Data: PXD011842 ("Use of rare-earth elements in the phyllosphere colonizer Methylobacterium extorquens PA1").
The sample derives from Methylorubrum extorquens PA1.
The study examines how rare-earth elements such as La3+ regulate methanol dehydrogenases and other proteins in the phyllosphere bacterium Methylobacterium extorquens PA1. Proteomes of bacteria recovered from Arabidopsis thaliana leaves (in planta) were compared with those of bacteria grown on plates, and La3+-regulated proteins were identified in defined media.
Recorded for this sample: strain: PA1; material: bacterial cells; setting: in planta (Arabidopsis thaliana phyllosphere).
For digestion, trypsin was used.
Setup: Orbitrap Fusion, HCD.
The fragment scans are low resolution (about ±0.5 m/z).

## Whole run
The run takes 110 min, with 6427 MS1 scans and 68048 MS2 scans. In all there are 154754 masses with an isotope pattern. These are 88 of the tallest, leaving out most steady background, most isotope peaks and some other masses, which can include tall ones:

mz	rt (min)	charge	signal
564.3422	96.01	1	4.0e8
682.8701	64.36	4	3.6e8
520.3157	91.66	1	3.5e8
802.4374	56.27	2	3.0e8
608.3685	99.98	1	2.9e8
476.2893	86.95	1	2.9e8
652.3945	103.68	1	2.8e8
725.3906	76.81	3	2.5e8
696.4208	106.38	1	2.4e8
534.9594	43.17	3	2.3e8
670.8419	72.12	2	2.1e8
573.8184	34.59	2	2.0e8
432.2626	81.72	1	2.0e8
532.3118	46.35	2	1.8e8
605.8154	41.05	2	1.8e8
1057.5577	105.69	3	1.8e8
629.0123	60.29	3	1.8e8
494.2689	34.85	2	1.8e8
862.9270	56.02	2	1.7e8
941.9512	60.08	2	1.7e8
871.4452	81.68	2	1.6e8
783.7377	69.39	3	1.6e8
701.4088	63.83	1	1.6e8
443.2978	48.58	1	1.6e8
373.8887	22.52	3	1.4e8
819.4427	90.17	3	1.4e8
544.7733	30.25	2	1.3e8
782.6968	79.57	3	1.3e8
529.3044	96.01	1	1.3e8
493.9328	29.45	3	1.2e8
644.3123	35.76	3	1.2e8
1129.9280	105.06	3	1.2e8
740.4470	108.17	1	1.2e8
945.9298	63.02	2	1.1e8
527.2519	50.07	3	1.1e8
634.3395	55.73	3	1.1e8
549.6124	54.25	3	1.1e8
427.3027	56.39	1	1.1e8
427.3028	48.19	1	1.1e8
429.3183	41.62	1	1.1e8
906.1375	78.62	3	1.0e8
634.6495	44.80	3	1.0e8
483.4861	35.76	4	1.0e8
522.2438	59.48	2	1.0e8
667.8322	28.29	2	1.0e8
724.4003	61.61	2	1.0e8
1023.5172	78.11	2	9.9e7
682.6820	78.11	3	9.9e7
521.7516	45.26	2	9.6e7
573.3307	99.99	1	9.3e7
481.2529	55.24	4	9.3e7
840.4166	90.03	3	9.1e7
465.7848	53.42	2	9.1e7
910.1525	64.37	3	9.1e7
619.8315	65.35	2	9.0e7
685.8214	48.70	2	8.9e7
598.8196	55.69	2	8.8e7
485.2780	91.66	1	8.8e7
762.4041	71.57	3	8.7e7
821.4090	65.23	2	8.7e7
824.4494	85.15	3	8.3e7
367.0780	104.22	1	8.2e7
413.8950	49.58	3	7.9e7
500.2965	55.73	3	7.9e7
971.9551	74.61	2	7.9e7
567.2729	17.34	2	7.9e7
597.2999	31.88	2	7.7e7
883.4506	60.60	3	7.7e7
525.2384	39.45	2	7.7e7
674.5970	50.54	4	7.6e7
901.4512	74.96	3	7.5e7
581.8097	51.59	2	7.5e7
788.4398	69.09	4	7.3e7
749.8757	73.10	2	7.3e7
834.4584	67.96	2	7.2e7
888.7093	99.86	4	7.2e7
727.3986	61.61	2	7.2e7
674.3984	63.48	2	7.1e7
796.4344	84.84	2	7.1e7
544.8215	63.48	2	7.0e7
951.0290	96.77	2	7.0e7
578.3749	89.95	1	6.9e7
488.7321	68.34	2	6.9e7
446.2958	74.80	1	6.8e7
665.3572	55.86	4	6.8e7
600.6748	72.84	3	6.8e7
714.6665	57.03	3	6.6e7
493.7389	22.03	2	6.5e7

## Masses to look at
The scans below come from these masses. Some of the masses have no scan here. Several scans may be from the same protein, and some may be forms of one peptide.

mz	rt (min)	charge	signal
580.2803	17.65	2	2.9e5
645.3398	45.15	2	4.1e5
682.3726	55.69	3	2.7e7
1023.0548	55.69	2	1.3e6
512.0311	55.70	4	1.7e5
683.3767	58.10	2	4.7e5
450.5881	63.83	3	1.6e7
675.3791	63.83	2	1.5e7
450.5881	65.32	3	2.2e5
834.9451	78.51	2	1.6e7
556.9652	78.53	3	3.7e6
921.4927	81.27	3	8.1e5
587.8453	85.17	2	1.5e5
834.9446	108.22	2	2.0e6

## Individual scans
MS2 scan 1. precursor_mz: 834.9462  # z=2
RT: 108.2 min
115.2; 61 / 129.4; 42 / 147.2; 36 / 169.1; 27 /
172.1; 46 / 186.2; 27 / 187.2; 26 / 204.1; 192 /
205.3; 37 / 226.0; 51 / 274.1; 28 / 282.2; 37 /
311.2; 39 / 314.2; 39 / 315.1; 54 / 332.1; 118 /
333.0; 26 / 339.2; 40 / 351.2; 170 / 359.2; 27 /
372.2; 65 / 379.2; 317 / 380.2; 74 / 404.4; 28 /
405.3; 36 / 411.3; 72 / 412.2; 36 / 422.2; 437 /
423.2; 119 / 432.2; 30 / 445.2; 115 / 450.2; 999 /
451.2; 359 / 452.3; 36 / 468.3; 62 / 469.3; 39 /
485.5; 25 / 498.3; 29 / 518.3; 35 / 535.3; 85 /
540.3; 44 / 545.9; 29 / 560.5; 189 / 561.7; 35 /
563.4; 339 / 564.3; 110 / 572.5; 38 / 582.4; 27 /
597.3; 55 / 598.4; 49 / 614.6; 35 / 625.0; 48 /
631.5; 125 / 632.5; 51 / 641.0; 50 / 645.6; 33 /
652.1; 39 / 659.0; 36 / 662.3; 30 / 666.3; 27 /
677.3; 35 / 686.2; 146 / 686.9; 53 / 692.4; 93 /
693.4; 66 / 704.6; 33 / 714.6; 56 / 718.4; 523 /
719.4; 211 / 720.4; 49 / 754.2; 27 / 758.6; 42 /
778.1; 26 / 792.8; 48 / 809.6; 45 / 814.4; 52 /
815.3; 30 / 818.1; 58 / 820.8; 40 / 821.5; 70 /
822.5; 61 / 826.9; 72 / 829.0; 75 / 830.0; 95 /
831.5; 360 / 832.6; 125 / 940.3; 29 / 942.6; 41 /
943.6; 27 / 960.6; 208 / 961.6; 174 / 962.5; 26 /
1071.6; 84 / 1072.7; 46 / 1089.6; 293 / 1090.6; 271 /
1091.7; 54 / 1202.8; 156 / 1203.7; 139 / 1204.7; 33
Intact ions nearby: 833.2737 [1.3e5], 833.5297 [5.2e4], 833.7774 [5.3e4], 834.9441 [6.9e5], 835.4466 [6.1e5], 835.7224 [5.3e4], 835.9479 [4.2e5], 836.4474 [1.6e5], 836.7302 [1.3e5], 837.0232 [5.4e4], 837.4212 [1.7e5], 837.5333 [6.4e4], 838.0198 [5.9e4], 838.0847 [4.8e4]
ID: QIGPALEEISADLQGK (0.99)
From: Thioredoxin (trxA, A0A1S1P312, Methylorubrum extorquens)
Assigned peaks: 450.2 b5-NH3 | 718.4 y7 | 831.5 y8 | 451.2 b5-NH3 M+1 | 563.4 b6-NH3 | 379.2 b4-NH3 | 1089.6 y10 | 719.4 y7 M+1 | 960.6 y9 | 204.1 y2 | 560.5 y5 | 1202.8 y11 | 686.2 y13^2+ | 1203.7 y11 M+1 | 631.5 y6 | 832.6 y8 M+1 | 332.1 y3 | 445.2 y4 | 564.3 b6-NH3 M+1 | 692.4 b7-NH3 | 1071.6 y10-H2O | 380.2 b4-NH3 M+1 | 821.5 b8-NH3 | 814.4 y8-NH3 | 632.5 y6 M+1 | 942.6 y9-H2O | 282.2 b3-NH3 | 147.2 y1 | 561.7 y5 M+1 | 815.3 y8-NH3 M+1 | 186.2 y2-H2O

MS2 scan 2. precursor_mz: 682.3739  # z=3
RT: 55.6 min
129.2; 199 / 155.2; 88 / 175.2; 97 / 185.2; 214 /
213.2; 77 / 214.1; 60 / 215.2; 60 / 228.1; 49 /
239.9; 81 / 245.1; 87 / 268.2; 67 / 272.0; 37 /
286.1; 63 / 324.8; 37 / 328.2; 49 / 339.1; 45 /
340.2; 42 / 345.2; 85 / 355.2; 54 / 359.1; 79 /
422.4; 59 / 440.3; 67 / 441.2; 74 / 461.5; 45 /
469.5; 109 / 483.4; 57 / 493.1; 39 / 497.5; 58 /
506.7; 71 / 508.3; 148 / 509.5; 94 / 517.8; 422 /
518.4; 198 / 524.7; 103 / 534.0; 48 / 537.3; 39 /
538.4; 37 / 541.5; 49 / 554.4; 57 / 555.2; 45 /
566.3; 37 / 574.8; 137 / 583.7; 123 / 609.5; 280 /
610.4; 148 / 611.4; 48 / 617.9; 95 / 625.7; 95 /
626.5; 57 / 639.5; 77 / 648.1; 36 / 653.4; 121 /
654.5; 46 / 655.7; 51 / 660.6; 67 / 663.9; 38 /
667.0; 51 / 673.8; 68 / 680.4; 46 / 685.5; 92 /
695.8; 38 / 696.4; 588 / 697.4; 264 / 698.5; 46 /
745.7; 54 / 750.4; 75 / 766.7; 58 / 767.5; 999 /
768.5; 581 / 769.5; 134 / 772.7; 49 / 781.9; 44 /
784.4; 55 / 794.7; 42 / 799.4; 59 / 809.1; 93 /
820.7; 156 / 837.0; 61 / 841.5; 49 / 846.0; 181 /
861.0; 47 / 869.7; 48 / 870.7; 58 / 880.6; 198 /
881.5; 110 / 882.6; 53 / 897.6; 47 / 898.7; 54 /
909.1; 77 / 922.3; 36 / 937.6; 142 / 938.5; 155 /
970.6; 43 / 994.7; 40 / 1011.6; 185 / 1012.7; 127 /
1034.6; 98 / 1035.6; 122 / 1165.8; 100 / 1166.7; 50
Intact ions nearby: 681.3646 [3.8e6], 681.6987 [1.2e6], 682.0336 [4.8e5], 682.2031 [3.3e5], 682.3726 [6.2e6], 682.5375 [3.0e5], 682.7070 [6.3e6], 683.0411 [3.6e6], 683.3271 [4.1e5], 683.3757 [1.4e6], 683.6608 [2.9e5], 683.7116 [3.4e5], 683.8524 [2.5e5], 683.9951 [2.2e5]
ID: IVKVNVDENPGIASTYGIR (0.99)
From: Thioredoxin (trxA, A0A1S1P312, Methylorubrum extorquens)
Assigned peaks: 767.5 y7 | 696.4 y6 | 517.8 y10^2+ | 609.5 y5 | 697.4 y6 M+1 | 185.2 a2 | 880.6 y8 | 1011.6 b9 | 508.3 y4 | 610.4 y5 M+1 | 937.6 y9 | 1012.7 b9 M+1 | 583.7 b11^2+ | 653.4 b6 | 881.5 y8 M+1 | 469.5 y9^2+ | 1165.8 b11 | 1034.6 y10 | 175.2 y1 | 345.2 y3 | 213.2 b2 | 440.3 b4 | 422.4 b4-H2O | 554.4 b5 | 1166.7 b11 M+1 | 897.6 b8 | 654.5 b6 M+1

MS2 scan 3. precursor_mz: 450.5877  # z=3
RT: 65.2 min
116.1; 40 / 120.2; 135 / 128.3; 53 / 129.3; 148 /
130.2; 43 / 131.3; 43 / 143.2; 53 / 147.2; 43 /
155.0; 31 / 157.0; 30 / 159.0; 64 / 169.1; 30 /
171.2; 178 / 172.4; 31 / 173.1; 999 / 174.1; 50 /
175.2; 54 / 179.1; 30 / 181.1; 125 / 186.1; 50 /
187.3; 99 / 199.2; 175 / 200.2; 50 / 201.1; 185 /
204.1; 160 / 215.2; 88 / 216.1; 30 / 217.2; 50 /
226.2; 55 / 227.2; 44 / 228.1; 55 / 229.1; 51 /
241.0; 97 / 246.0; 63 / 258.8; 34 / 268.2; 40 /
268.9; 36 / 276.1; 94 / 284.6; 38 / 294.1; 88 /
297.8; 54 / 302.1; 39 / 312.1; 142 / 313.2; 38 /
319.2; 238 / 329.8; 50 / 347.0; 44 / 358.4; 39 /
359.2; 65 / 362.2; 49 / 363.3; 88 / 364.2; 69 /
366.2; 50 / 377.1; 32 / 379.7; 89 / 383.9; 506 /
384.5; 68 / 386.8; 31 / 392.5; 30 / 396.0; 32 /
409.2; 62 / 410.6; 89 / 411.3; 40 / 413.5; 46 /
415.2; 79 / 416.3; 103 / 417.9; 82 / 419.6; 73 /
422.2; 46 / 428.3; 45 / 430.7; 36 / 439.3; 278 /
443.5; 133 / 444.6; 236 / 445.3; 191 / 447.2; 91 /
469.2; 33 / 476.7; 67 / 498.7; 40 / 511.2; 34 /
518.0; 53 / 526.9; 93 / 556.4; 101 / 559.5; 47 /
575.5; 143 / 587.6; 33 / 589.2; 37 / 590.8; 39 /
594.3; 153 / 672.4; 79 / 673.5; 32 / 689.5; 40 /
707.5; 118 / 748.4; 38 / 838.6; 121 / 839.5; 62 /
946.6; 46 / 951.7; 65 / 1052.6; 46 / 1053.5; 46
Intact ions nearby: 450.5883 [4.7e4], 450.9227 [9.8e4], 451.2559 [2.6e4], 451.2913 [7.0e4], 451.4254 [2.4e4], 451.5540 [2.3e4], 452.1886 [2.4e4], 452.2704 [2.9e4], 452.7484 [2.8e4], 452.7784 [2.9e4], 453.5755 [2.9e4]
ID: SIPTLMIFKDGK (0.99)
From: Thioredoxin (trxA, A0A1S1P312, Methylorubrum extorquens)
Assigned peaks: 173.1 a2 | 383.9 y10^3+ | 319.2 y3 | 444.6 parent-H2O^3+ | 201.1 b2 | 204.1 y2 | 594.3 y5 | 575.5 y10^2+ | 120.2 F immonium | 443.5 b8-H2O^2+ | 838.6 y7 | 707.5 y6 | 526.9 y9^2+ | 447.2 y4 | 839.5 y7 M+1 | 186.1 y2-H2O | 1052.6 y9 | 302.1 y3-NH3

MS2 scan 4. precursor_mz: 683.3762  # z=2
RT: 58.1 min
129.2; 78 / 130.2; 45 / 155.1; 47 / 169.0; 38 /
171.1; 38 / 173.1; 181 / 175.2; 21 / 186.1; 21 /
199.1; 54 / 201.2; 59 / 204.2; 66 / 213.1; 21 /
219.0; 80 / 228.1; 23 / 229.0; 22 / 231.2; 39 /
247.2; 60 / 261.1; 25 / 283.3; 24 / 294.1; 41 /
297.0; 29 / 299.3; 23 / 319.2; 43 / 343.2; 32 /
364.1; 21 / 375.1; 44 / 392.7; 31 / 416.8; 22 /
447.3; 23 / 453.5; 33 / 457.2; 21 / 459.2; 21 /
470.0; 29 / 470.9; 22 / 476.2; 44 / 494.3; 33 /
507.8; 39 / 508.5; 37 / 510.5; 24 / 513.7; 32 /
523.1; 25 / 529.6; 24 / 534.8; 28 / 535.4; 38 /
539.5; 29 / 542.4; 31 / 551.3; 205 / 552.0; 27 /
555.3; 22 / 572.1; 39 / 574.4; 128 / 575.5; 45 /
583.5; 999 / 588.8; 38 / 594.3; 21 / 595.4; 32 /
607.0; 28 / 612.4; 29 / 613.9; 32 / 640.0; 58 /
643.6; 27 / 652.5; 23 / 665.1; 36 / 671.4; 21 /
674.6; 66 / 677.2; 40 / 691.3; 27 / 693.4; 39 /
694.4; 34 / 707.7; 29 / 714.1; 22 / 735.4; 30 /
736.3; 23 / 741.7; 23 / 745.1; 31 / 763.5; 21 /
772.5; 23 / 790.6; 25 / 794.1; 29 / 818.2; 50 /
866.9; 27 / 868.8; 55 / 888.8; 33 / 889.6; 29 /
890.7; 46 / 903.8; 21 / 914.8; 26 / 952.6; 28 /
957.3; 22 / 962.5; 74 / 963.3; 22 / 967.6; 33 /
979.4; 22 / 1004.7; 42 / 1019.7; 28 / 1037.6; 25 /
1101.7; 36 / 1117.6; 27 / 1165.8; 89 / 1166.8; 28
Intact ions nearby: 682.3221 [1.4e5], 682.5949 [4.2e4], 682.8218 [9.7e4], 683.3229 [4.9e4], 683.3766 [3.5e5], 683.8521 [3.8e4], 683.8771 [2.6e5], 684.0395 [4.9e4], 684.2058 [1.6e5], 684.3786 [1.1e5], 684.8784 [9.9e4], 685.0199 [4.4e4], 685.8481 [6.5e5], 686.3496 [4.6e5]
Compared with scan 3, this peptide measures about 16.00 Da heavier. The peaks in common include that scan's b2, y2, y3, y4 and y5. Shifted by that mass, divided by the ion's charge: scan 3's y10^2+ to 583.5.
ID: SIPTLM(+15.99)IFKDGK (0.99)
From: Thioredoxin (trxA, A0A1S1P312, Methylorubrum extorquens)
Assigned peaks: 583.5 y10^2+ | 173.1 a2 | 574.4 y10-H2O^2+ | 1165.8 y10 | 129.2 y1-H2O | 204.2 y2 | 201.2 b2 | 319.2 y3 | 494.3 b5-H2O | 967.6 y8 | 1166.8 y10 M+1 | 772.5 b7 | 447.3 y4 | 594.3 y5

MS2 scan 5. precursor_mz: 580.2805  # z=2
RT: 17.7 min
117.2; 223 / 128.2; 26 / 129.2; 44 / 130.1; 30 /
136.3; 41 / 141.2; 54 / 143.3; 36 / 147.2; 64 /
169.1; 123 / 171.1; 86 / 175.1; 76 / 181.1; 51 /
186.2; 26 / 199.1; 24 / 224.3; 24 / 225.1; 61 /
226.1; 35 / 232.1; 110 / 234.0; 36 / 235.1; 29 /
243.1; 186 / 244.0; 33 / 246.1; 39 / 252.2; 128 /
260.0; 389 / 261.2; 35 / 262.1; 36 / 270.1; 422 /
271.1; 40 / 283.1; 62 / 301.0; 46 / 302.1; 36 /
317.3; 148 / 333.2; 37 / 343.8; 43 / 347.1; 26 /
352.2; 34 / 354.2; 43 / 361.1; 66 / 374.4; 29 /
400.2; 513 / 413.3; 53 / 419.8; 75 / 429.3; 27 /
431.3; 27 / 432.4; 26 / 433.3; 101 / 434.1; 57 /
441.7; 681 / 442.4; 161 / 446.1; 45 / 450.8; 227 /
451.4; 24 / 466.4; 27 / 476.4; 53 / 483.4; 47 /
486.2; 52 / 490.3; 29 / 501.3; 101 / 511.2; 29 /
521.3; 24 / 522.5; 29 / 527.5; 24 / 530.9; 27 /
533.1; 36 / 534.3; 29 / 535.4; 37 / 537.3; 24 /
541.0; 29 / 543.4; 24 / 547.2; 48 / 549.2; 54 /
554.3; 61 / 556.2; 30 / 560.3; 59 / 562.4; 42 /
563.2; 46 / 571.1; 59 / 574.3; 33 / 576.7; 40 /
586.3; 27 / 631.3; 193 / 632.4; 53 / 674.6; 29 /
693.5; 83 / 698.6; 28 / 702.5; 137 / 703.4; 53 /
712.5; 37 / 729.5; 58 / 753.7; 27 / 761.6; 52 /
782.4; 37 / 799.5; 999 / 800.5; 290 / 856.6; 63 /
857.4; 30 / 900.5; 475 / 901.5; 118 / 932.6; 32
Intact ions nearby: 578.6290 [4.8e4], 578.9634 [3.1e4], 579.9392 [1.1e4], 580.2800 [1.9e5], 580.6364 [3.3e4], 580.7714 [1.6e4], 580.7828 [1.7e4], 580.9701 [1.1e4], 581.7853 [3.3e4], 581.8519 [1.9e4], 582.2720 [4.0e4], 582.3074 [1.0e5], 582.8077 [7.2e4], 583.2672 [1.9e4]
ID: VC(+57.02)TPAANEAAR (0.99)
From: TIGR02301 family protein (BK022_26150, A0A1S1P3M8, Methylorubrum extorquens)
Assigned peaks: 799.5 y8 | 441.7 y9-H2O^2+ | 400.2 y8^2+ | 900.5 y9 | 260.0 b2 | 800.5 y8 M+1 | 450.8 y9^2+ | 631.3 y6 | 243.1 b2-NH3 | 317.3 y3 | 702.5 y7 | 901.5 y9 M+1 | 232.1 a2 | 501.3 a5 | 175.1 y1 | 361.1 b3 | 560.3 y5 | 632.4 y6 M+1 | 703.4 y7 M+1 | 446.1 y4 | 246.1 y2 | 333.2 a3

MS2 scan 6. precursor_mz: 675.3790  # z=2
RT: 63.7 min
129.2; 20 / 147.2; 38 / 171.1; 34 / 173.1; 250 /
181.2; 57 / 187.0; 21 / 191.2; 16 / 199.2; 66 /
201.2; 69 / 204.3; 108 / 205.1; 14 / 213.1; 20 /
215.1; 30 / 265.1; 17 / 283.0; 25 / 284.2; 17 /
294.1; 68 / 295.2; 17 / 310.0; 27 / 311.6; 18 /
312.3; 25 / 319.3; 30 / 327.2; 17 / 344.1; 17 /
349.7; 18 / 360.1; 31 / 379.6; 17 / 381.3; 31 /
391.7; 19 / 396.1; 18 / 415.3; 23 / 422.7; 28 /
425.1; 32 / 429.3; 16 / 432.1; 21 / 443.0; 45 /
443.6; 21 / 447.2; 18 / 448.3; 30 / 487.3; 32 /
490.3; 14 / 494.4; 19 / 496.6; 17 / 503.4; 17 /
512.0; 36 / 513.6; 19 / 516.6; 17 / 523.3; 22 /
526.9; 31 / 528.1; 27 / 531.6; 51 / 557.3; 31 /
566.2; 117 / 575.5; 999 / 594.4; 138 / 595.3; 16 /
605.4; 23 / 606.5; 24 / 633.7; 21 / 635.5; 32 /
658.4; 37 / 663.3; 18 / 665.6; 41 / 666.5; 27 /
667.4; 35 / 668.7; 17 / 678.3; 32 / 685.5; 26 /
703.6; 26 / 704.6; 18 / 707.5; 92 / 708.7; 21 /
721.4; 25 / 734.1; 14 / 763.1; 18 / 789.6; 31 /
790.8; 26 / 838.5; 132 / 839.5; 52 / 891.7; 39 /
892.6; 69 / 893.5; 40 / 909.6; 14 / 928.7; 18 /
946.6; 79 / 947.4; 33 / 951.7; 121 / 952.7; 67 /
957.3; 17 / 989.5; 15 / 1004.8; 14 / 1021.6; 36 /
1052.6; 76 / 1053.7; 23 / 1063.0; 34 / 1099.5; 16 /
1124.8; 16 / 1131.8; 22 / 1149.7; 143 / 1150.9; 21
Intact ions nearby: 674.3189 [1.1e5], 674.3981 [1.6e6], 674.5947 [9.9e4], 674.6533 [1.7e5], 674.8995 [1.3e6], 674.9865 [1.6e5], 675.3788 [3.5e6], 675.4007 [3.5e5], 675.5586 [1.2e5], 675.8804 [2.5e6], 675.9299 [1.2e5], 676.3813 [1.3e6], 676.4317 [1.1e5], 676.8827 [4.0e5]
The same neutral mass as scan 3, at another charge, but 2 min earlier. Shared peaks include scan 3's y2, y3, y5, y6, y7, y9, y9^2+ and y10^2+.
ID: SIPTLMIFKDGK (0.99)
From: Thioredoxin (trxA, A0A1S1P312, Methylorubrum extorquens)
Assigned peaks: 575.5 y10^2+ | 173.1 a2 | 1149.7 y10 | 594.4 y5 | 838.5 y7 | 951.7 y8 | 566.2 y10-H2O^2+ | 204.3 y2 | 707.5 y6 | 1052.6 y9 | 201.2 b2 | 952.7 y8 M+1 | 839.5 y7 M+1 | 147.2 y1 | 381.3 b4-H2O | 526.9 y9^2+ | 319.3 y3 | 1053.7 y9 M+1 | 1131.8 y10-H2O | 1150.9 y10 M+1 | 708.7 y6 M+1 | 595.3 y5 M+1

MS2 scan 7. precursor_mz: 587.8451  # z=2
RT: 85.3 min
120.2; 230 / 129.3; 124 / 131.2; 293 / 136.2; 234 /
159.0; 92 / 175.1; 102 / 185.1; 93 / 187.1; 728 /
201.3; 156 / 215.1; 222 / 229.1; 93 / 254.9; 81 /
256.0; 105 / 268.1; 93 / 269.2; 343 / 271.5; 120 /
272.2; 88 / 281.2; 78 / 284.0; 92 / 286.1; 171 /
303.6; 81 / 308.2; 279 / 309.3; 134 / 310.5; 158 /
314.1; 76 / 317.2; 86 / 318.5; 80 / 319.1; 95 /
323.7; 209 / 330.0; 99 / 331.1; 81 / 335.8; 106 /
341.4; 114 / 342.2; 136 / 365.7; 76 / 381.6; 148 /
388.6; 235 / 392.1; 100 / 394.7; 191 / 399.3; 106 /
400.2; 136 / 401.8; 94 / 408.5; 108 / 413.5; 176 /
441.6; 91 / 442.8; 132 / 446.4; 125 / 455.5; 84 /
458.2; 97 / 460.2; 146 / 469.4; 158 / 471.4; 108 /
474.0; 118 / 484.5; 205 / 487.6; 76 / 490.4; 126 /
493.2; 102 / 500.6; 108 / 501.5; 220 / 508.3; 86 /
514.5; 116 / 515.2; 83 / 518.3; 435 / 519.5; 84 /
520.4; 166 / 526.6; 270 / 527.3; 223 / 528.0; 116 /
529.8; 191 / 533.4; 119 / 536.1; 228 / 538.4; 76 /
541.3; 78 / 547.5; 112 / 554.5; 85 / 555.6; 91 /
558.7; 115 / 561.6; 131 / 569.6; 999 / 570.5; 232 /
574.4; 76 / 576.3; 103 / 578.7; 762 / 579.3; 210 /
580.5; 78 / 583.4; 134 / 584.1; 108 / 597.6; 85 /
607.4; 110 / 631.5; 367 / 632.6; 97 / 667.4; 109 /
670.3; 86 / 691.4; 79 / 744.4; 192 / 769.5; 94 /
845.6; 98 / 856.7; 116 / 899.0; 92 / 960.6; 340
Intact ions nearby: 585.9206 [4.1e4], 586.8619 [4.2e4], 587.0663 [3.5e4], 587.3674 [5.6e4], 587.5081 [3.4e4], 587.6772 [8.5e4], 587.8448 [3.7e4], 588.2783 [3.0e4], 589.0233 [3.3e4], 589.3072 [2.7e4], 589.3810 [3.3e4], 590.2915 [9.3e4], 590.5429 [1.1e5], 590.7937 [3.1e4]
ID: TLDTLLPFVR (0.85)
From: Putative FAD/FMN-containing dehydrogenase (TK0001_1236, A0A2N9AKH1, Methylorubrum extorquens)
Assigned peaks: 578.7 parent-H2O^2+ | 187.1 a2 | 518.3 y4 | 631.5 y5 | 960.6 y8 | 120.2 F immonium | 215.1 b2 | 744.4 y6 | 175.1 y1 | 330.0 b3 | 845.6 y7 | 632.6 y5 M+1 | 519.5 y4 M+1

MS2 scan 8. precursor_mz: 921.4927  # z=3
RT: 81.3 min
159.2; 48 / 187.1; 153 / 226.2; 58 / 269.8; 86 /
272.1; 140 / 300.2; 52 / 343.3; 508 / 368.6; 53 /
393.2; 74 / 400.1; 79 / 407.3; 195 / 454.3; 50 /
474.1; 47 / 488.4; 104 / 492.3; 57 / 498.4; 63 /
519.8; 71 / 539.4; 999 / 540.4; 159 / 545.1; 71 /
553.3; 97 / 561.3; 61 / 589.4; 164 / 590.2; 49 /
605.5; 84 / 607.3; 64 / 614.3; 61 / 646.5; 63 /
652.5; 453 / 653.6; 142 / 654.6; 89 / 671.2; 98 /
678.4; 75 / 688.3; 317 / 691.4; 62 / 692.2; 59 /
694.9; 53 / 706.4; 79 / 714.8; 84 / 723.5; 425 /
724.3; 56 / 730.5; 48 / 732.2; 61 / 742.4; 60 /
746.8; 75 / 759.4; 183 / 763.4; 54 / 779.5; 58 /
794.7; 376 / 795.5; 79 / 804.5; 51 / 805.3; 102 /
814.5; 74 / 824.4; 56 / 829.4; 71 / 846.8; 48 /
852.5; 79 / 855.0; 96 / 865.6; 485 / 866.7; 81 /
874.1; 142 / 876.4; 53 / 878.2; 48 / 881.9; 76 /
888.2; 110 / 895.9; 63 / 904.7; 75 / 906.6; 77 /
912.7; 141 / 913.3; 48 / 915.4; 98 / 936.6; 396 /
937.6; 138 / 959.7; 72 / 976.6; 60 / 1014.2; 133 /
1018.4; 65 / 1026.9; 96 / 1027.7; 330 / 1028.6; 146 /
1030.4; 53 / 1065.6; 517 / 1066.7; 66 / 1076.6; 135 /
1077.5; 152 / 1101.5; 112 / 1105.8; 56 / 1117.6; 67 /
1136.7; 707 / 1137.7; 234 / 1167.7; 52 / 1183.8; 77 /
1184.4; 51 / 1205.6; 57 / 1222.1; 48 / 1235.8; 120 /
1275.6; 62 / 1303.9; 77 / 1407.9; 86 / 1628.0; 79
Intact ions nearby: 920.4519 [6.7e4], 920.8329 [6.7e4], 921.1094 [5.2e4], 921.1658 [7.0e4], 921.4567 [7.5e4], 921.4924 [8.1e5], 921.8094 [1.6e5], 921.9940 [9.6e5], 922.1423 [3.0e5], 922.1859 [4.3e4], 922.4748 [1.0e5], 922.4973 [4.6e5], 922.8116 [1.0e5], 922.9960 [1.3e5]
ID: no peptide assigned

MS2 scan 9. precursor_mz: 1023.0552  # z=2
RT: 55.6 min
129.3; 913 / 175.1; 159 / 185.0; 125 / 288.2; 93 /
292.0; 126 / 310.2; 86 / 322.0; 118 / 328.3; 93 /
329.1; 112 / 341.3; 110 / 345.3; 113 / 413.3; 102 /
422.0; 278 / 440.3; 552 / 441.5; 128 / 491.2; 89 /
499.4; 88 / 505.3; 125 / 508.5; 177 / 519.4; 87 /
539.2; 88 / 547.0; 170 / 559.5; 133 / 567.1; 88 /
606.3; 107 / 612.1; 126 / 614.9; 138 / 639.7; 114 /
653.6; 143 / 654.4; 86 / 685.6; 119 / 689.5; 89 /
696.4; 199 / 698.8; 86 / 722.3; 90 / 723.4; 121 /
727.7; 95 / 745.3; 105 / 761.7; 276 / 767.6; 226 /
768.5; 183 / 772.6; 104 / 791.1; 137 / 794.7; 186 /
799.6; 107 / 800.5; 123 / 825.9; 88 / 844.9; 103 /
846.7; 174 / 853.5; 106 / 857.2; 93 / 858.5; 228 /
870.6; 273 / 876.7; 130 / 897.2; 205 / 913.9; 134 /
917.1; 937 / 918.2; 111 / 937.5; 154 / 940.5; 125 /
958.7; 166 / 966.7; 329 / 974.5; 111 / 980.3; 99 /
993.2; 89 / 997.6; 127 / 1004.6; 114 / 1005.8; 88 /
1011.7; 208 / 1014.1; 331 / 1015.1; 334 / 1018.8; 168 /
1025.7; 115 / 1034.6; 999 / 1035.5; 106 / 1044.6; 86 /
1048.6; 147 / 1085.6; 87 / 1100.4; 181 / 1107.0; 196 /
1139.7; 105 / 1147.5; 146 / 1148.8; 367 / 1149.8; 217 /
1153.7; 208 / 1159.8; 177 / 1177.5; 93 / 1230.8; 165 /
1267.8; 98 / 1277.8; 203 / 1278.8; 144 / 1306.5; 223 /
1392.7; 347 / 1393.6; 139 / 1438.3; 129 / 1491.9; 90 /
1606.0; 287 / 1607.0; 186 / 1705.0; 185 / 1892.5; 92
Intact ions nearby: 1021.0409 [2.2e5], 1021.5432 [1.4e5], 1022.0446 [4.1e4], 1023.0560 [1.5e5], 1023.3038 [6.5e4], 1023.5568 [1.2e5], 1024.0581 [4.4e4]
Same neutral mass as scan 2, at another charge and at about the same time. The peaks in common include scan 2's b9, y1, y3, y4, y6, y7, y9 and y10.
ID: IVKVNVDENPGIASTYGIR (0.99)
From: Thioredoxin (trxA, A0A1S1P312, Methylorubrum extorquens)
Assigned peaks: 1034.6 y10 | 917.1 y17^2+ | 440.3 b4 | 1148.8 y11 | 1392.7 y13 | 1014.1 parent-H2O^2+ | 966.7 y18^2+ | 1606.0 y15 | 767.6 y7 | 1149.8 y11 M+1 | 1011.7 b9 | 1277.8 y12 | 696.4 y6 | 1607.0 y15 M+1 | 1705.0 y16 | 508.5 y4 | 175.1 y1 | 937.5 y9 | 653.6 b6 | 1393.6 y13 M+1 | 345.3 y3 | 341.3 b3 | 1035.5 y10 M+1 | 328.3 y3-NH3 | 288.2 y2 | 1491.9 y14

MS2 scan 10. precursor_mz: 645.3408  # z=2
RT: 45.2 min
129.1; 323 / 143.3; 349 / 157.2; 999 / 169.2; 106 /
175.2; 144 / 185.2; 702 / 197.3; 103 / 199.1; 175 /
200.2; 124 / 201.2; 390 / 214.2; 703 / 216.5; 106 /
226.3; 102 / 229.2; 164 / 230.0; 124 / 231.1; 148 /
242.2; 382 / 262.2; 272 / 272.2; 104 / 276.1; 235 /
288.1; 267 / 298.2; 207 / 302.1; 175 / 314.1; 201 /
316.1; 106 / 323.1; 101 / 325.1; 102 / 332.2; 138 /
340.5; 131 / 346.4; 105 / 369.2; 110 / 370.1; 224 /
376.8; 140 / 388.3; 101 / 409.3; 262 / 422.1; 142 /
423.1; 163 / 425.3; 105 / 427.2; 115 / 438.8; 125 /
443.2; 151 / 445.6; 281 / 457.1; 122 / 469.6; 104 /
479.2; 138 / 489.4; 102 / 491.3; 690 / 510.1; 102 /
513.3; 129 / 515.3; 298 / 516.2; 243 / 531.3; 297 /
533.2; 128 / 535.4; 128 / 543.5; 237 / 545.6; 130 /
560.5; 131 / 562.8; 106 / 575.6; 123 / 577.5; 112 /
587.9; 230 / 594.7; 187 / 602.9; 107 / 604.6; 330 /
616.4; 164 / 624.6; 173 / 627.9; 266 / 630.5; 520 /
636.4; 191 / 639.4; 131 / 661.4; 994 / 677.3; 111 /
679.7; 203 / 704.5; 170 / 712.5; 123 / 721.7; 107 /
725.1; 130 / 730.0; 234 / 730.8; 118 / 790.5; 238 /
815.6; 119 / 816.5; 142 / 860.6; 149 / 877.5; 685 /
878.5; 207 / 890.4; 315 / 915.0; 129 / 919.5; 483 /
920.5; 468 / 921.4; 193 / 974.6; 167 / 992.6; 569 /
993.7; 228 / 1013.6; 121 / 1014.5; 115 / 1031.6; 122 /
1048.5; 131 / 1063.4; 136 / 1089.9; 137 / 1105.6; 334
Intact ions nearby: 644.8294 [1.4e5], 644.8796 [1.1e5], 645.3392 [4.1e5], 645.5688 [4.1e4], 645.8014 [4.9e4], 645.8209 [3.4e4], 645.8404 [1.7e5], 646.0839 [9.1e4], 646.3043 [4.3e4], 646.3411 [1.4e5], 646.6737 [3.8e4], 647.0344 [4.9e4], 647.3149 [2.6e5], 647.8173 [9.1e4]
ID: AILDSEGITQSR (0.99)
From: TIGR02301 family protein (BK022_26150, A0A1S1P3M8, Methylorubrum extorquens)
Assigned peaks: 157.2 a2 or y1-H2O | 661.4 y6 | 185.2 b2 | 491.3 y4 | 877.5 y8 | 992.6 y9 | 1105.6 y10 | 604.6 y5 | 262.2 y2 | 790.5 y7 | 993.7 y9 M+1 | 298.2 b3 | 878.5 y8 M+1 | 636.4 parent-H2O^2+ | 175.2 y1

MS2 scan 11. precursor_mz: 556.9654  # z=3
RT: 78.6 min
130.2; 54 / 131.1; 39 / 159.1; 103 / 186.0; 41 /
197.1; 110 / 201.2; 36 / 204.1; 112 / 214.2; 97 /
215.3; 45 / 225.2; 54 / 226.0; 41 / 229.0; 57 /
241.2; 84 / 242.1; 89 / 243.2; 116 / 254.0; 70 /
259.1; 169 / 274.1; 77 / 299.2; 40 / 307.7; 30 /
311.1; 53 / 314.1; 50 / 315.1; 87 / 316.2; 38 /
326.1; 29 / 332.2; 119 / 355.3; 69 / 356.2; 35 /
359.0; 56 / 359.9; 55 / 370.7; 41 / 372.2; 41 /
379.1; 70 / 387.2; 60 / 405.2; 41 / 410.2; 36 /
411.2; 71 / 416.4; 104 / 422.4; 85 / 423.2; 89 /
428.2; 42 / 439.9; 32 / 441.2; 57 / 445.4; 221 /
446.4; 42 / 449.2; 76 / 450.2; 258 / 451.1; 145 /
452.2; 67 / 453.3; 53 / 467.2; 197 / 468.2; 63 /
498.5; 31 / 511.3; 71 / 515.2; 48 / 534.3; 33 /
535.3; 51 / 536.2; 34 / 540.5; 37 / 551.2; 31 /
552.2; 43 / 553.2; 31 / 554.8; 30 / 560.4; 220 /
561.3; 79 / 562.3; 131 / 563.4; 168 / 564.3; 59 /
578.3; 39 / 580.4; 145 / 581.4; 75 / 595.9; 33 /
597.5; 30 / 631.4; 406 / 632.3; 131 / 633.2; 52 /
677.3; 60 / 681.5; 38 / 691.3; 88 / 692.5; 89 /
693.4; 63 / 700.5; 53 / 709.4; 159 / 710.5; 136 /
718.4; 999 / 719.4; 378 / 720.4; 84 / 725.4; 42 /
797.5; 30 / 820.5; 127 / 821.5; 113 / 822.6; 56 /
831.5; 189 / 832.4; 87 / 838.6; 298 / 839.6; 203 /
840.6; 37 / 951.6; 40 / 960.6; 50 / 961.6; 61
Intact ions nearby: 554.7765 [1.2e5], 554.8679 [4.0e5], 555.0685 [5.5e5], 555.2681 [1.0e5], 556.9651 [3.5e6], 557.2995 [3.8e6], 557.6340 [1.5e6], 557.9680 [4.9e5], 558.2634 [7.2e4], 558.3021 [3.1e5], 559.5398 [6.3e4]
Same neutral mass as scan 1, in a different charge state, but 30 min earlier. Recurring here: scan 1's y2, y3, y4, y5, y6, y7, y8 and y9.
ID: QIGPALEEISADLQGK (0.99)
From: Thioredoxin (trxA, A0A1S1P312, Methylorubrum extorquens)
Assigned peaks: 718.4 y7 | 631.4 y6 | 719.4 y7 M+1 | 838.6 b8 | 450.2 b5-NH3 | 445.4 y4 | 560.4 y5 | 839.6 b8 M+1 | 467.2 b5 or b9-H2O^2+ | 831.5 y8 | 563.4 b6-NH3 | 709.4 b7 | 580.4 b6 | 632.3 y6 M+1 | 562.3 b6-H2O | 820.5 b8-H2O | 332.2 y3 | 204.1 y2 | 416.4 y8^2+ | 214.2 a2 | 242.1 b2 | 691.3 b7-H2O | 832.4 y8 M+1 | 561.3 y5 M+1 | 564.3 b6-NH3 M+1 | 225.2 b2-NH3 | 960.6 y9 | 446.4 y4 M+1 | 951.6 b9 | 299.2 b3

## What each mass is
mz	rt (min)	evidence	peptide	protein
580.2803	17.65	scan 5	VC(+57.02)TPAANEAAR	TIGR02301 family protein (A0A1S1P3M8)
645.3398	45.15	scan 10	AILDSEGITQSR	TIGR02301 family protein (A0A1S1P3M8)
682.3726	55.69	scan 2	IVKVNVDENPGIASTYGIR	trxA
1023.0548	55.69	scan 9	IVKVNVDENPGIASTYGIR	trxA
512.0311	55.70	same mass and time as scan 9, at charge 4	IVKVNVDENPGIASTYGIR	trxA
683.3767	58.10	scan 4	SIPTLM(+15.99)IFKDGK	trxA
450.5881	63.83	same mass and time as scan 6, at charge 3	SIPTLMIFKDGK	trxA
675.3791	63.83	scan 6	SIPTLMIFKDGK	trxA
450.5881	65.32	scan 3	SIPTLMIFKDGK	trxA
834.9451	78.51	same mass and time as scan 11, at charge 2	QIGPALEEISADLQGK	trxA
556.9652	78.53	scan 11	QIGPALEEISADLQGK	trxA
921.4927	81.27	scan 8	unknown	-
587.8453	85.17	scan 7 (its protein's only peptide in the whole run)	TLDTLLPFVR	Putative FAD/FMN-containing dehydrogenase (A0A2N9AKH1) (rests on one peptide)
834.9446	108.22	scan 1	QIGPALEEISADLQGK	trxA

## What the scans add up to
- Scans 1, 2, 3, 4, 6, 9 and 11: 3 peptides of Thioredoxin (trxA, A0A1S1P312, Methylorubrum extorquens). These scans cover residues 36-51 and 54-84 of its 106 residues.
- Scans 5 and 10: 2 peptides of TIGR02301 family protein (BK022_26150, A0A1S1P3M8, Methylorubrum extorquens). These scans cover residues 90-101 and 122-132 of its 151 residues.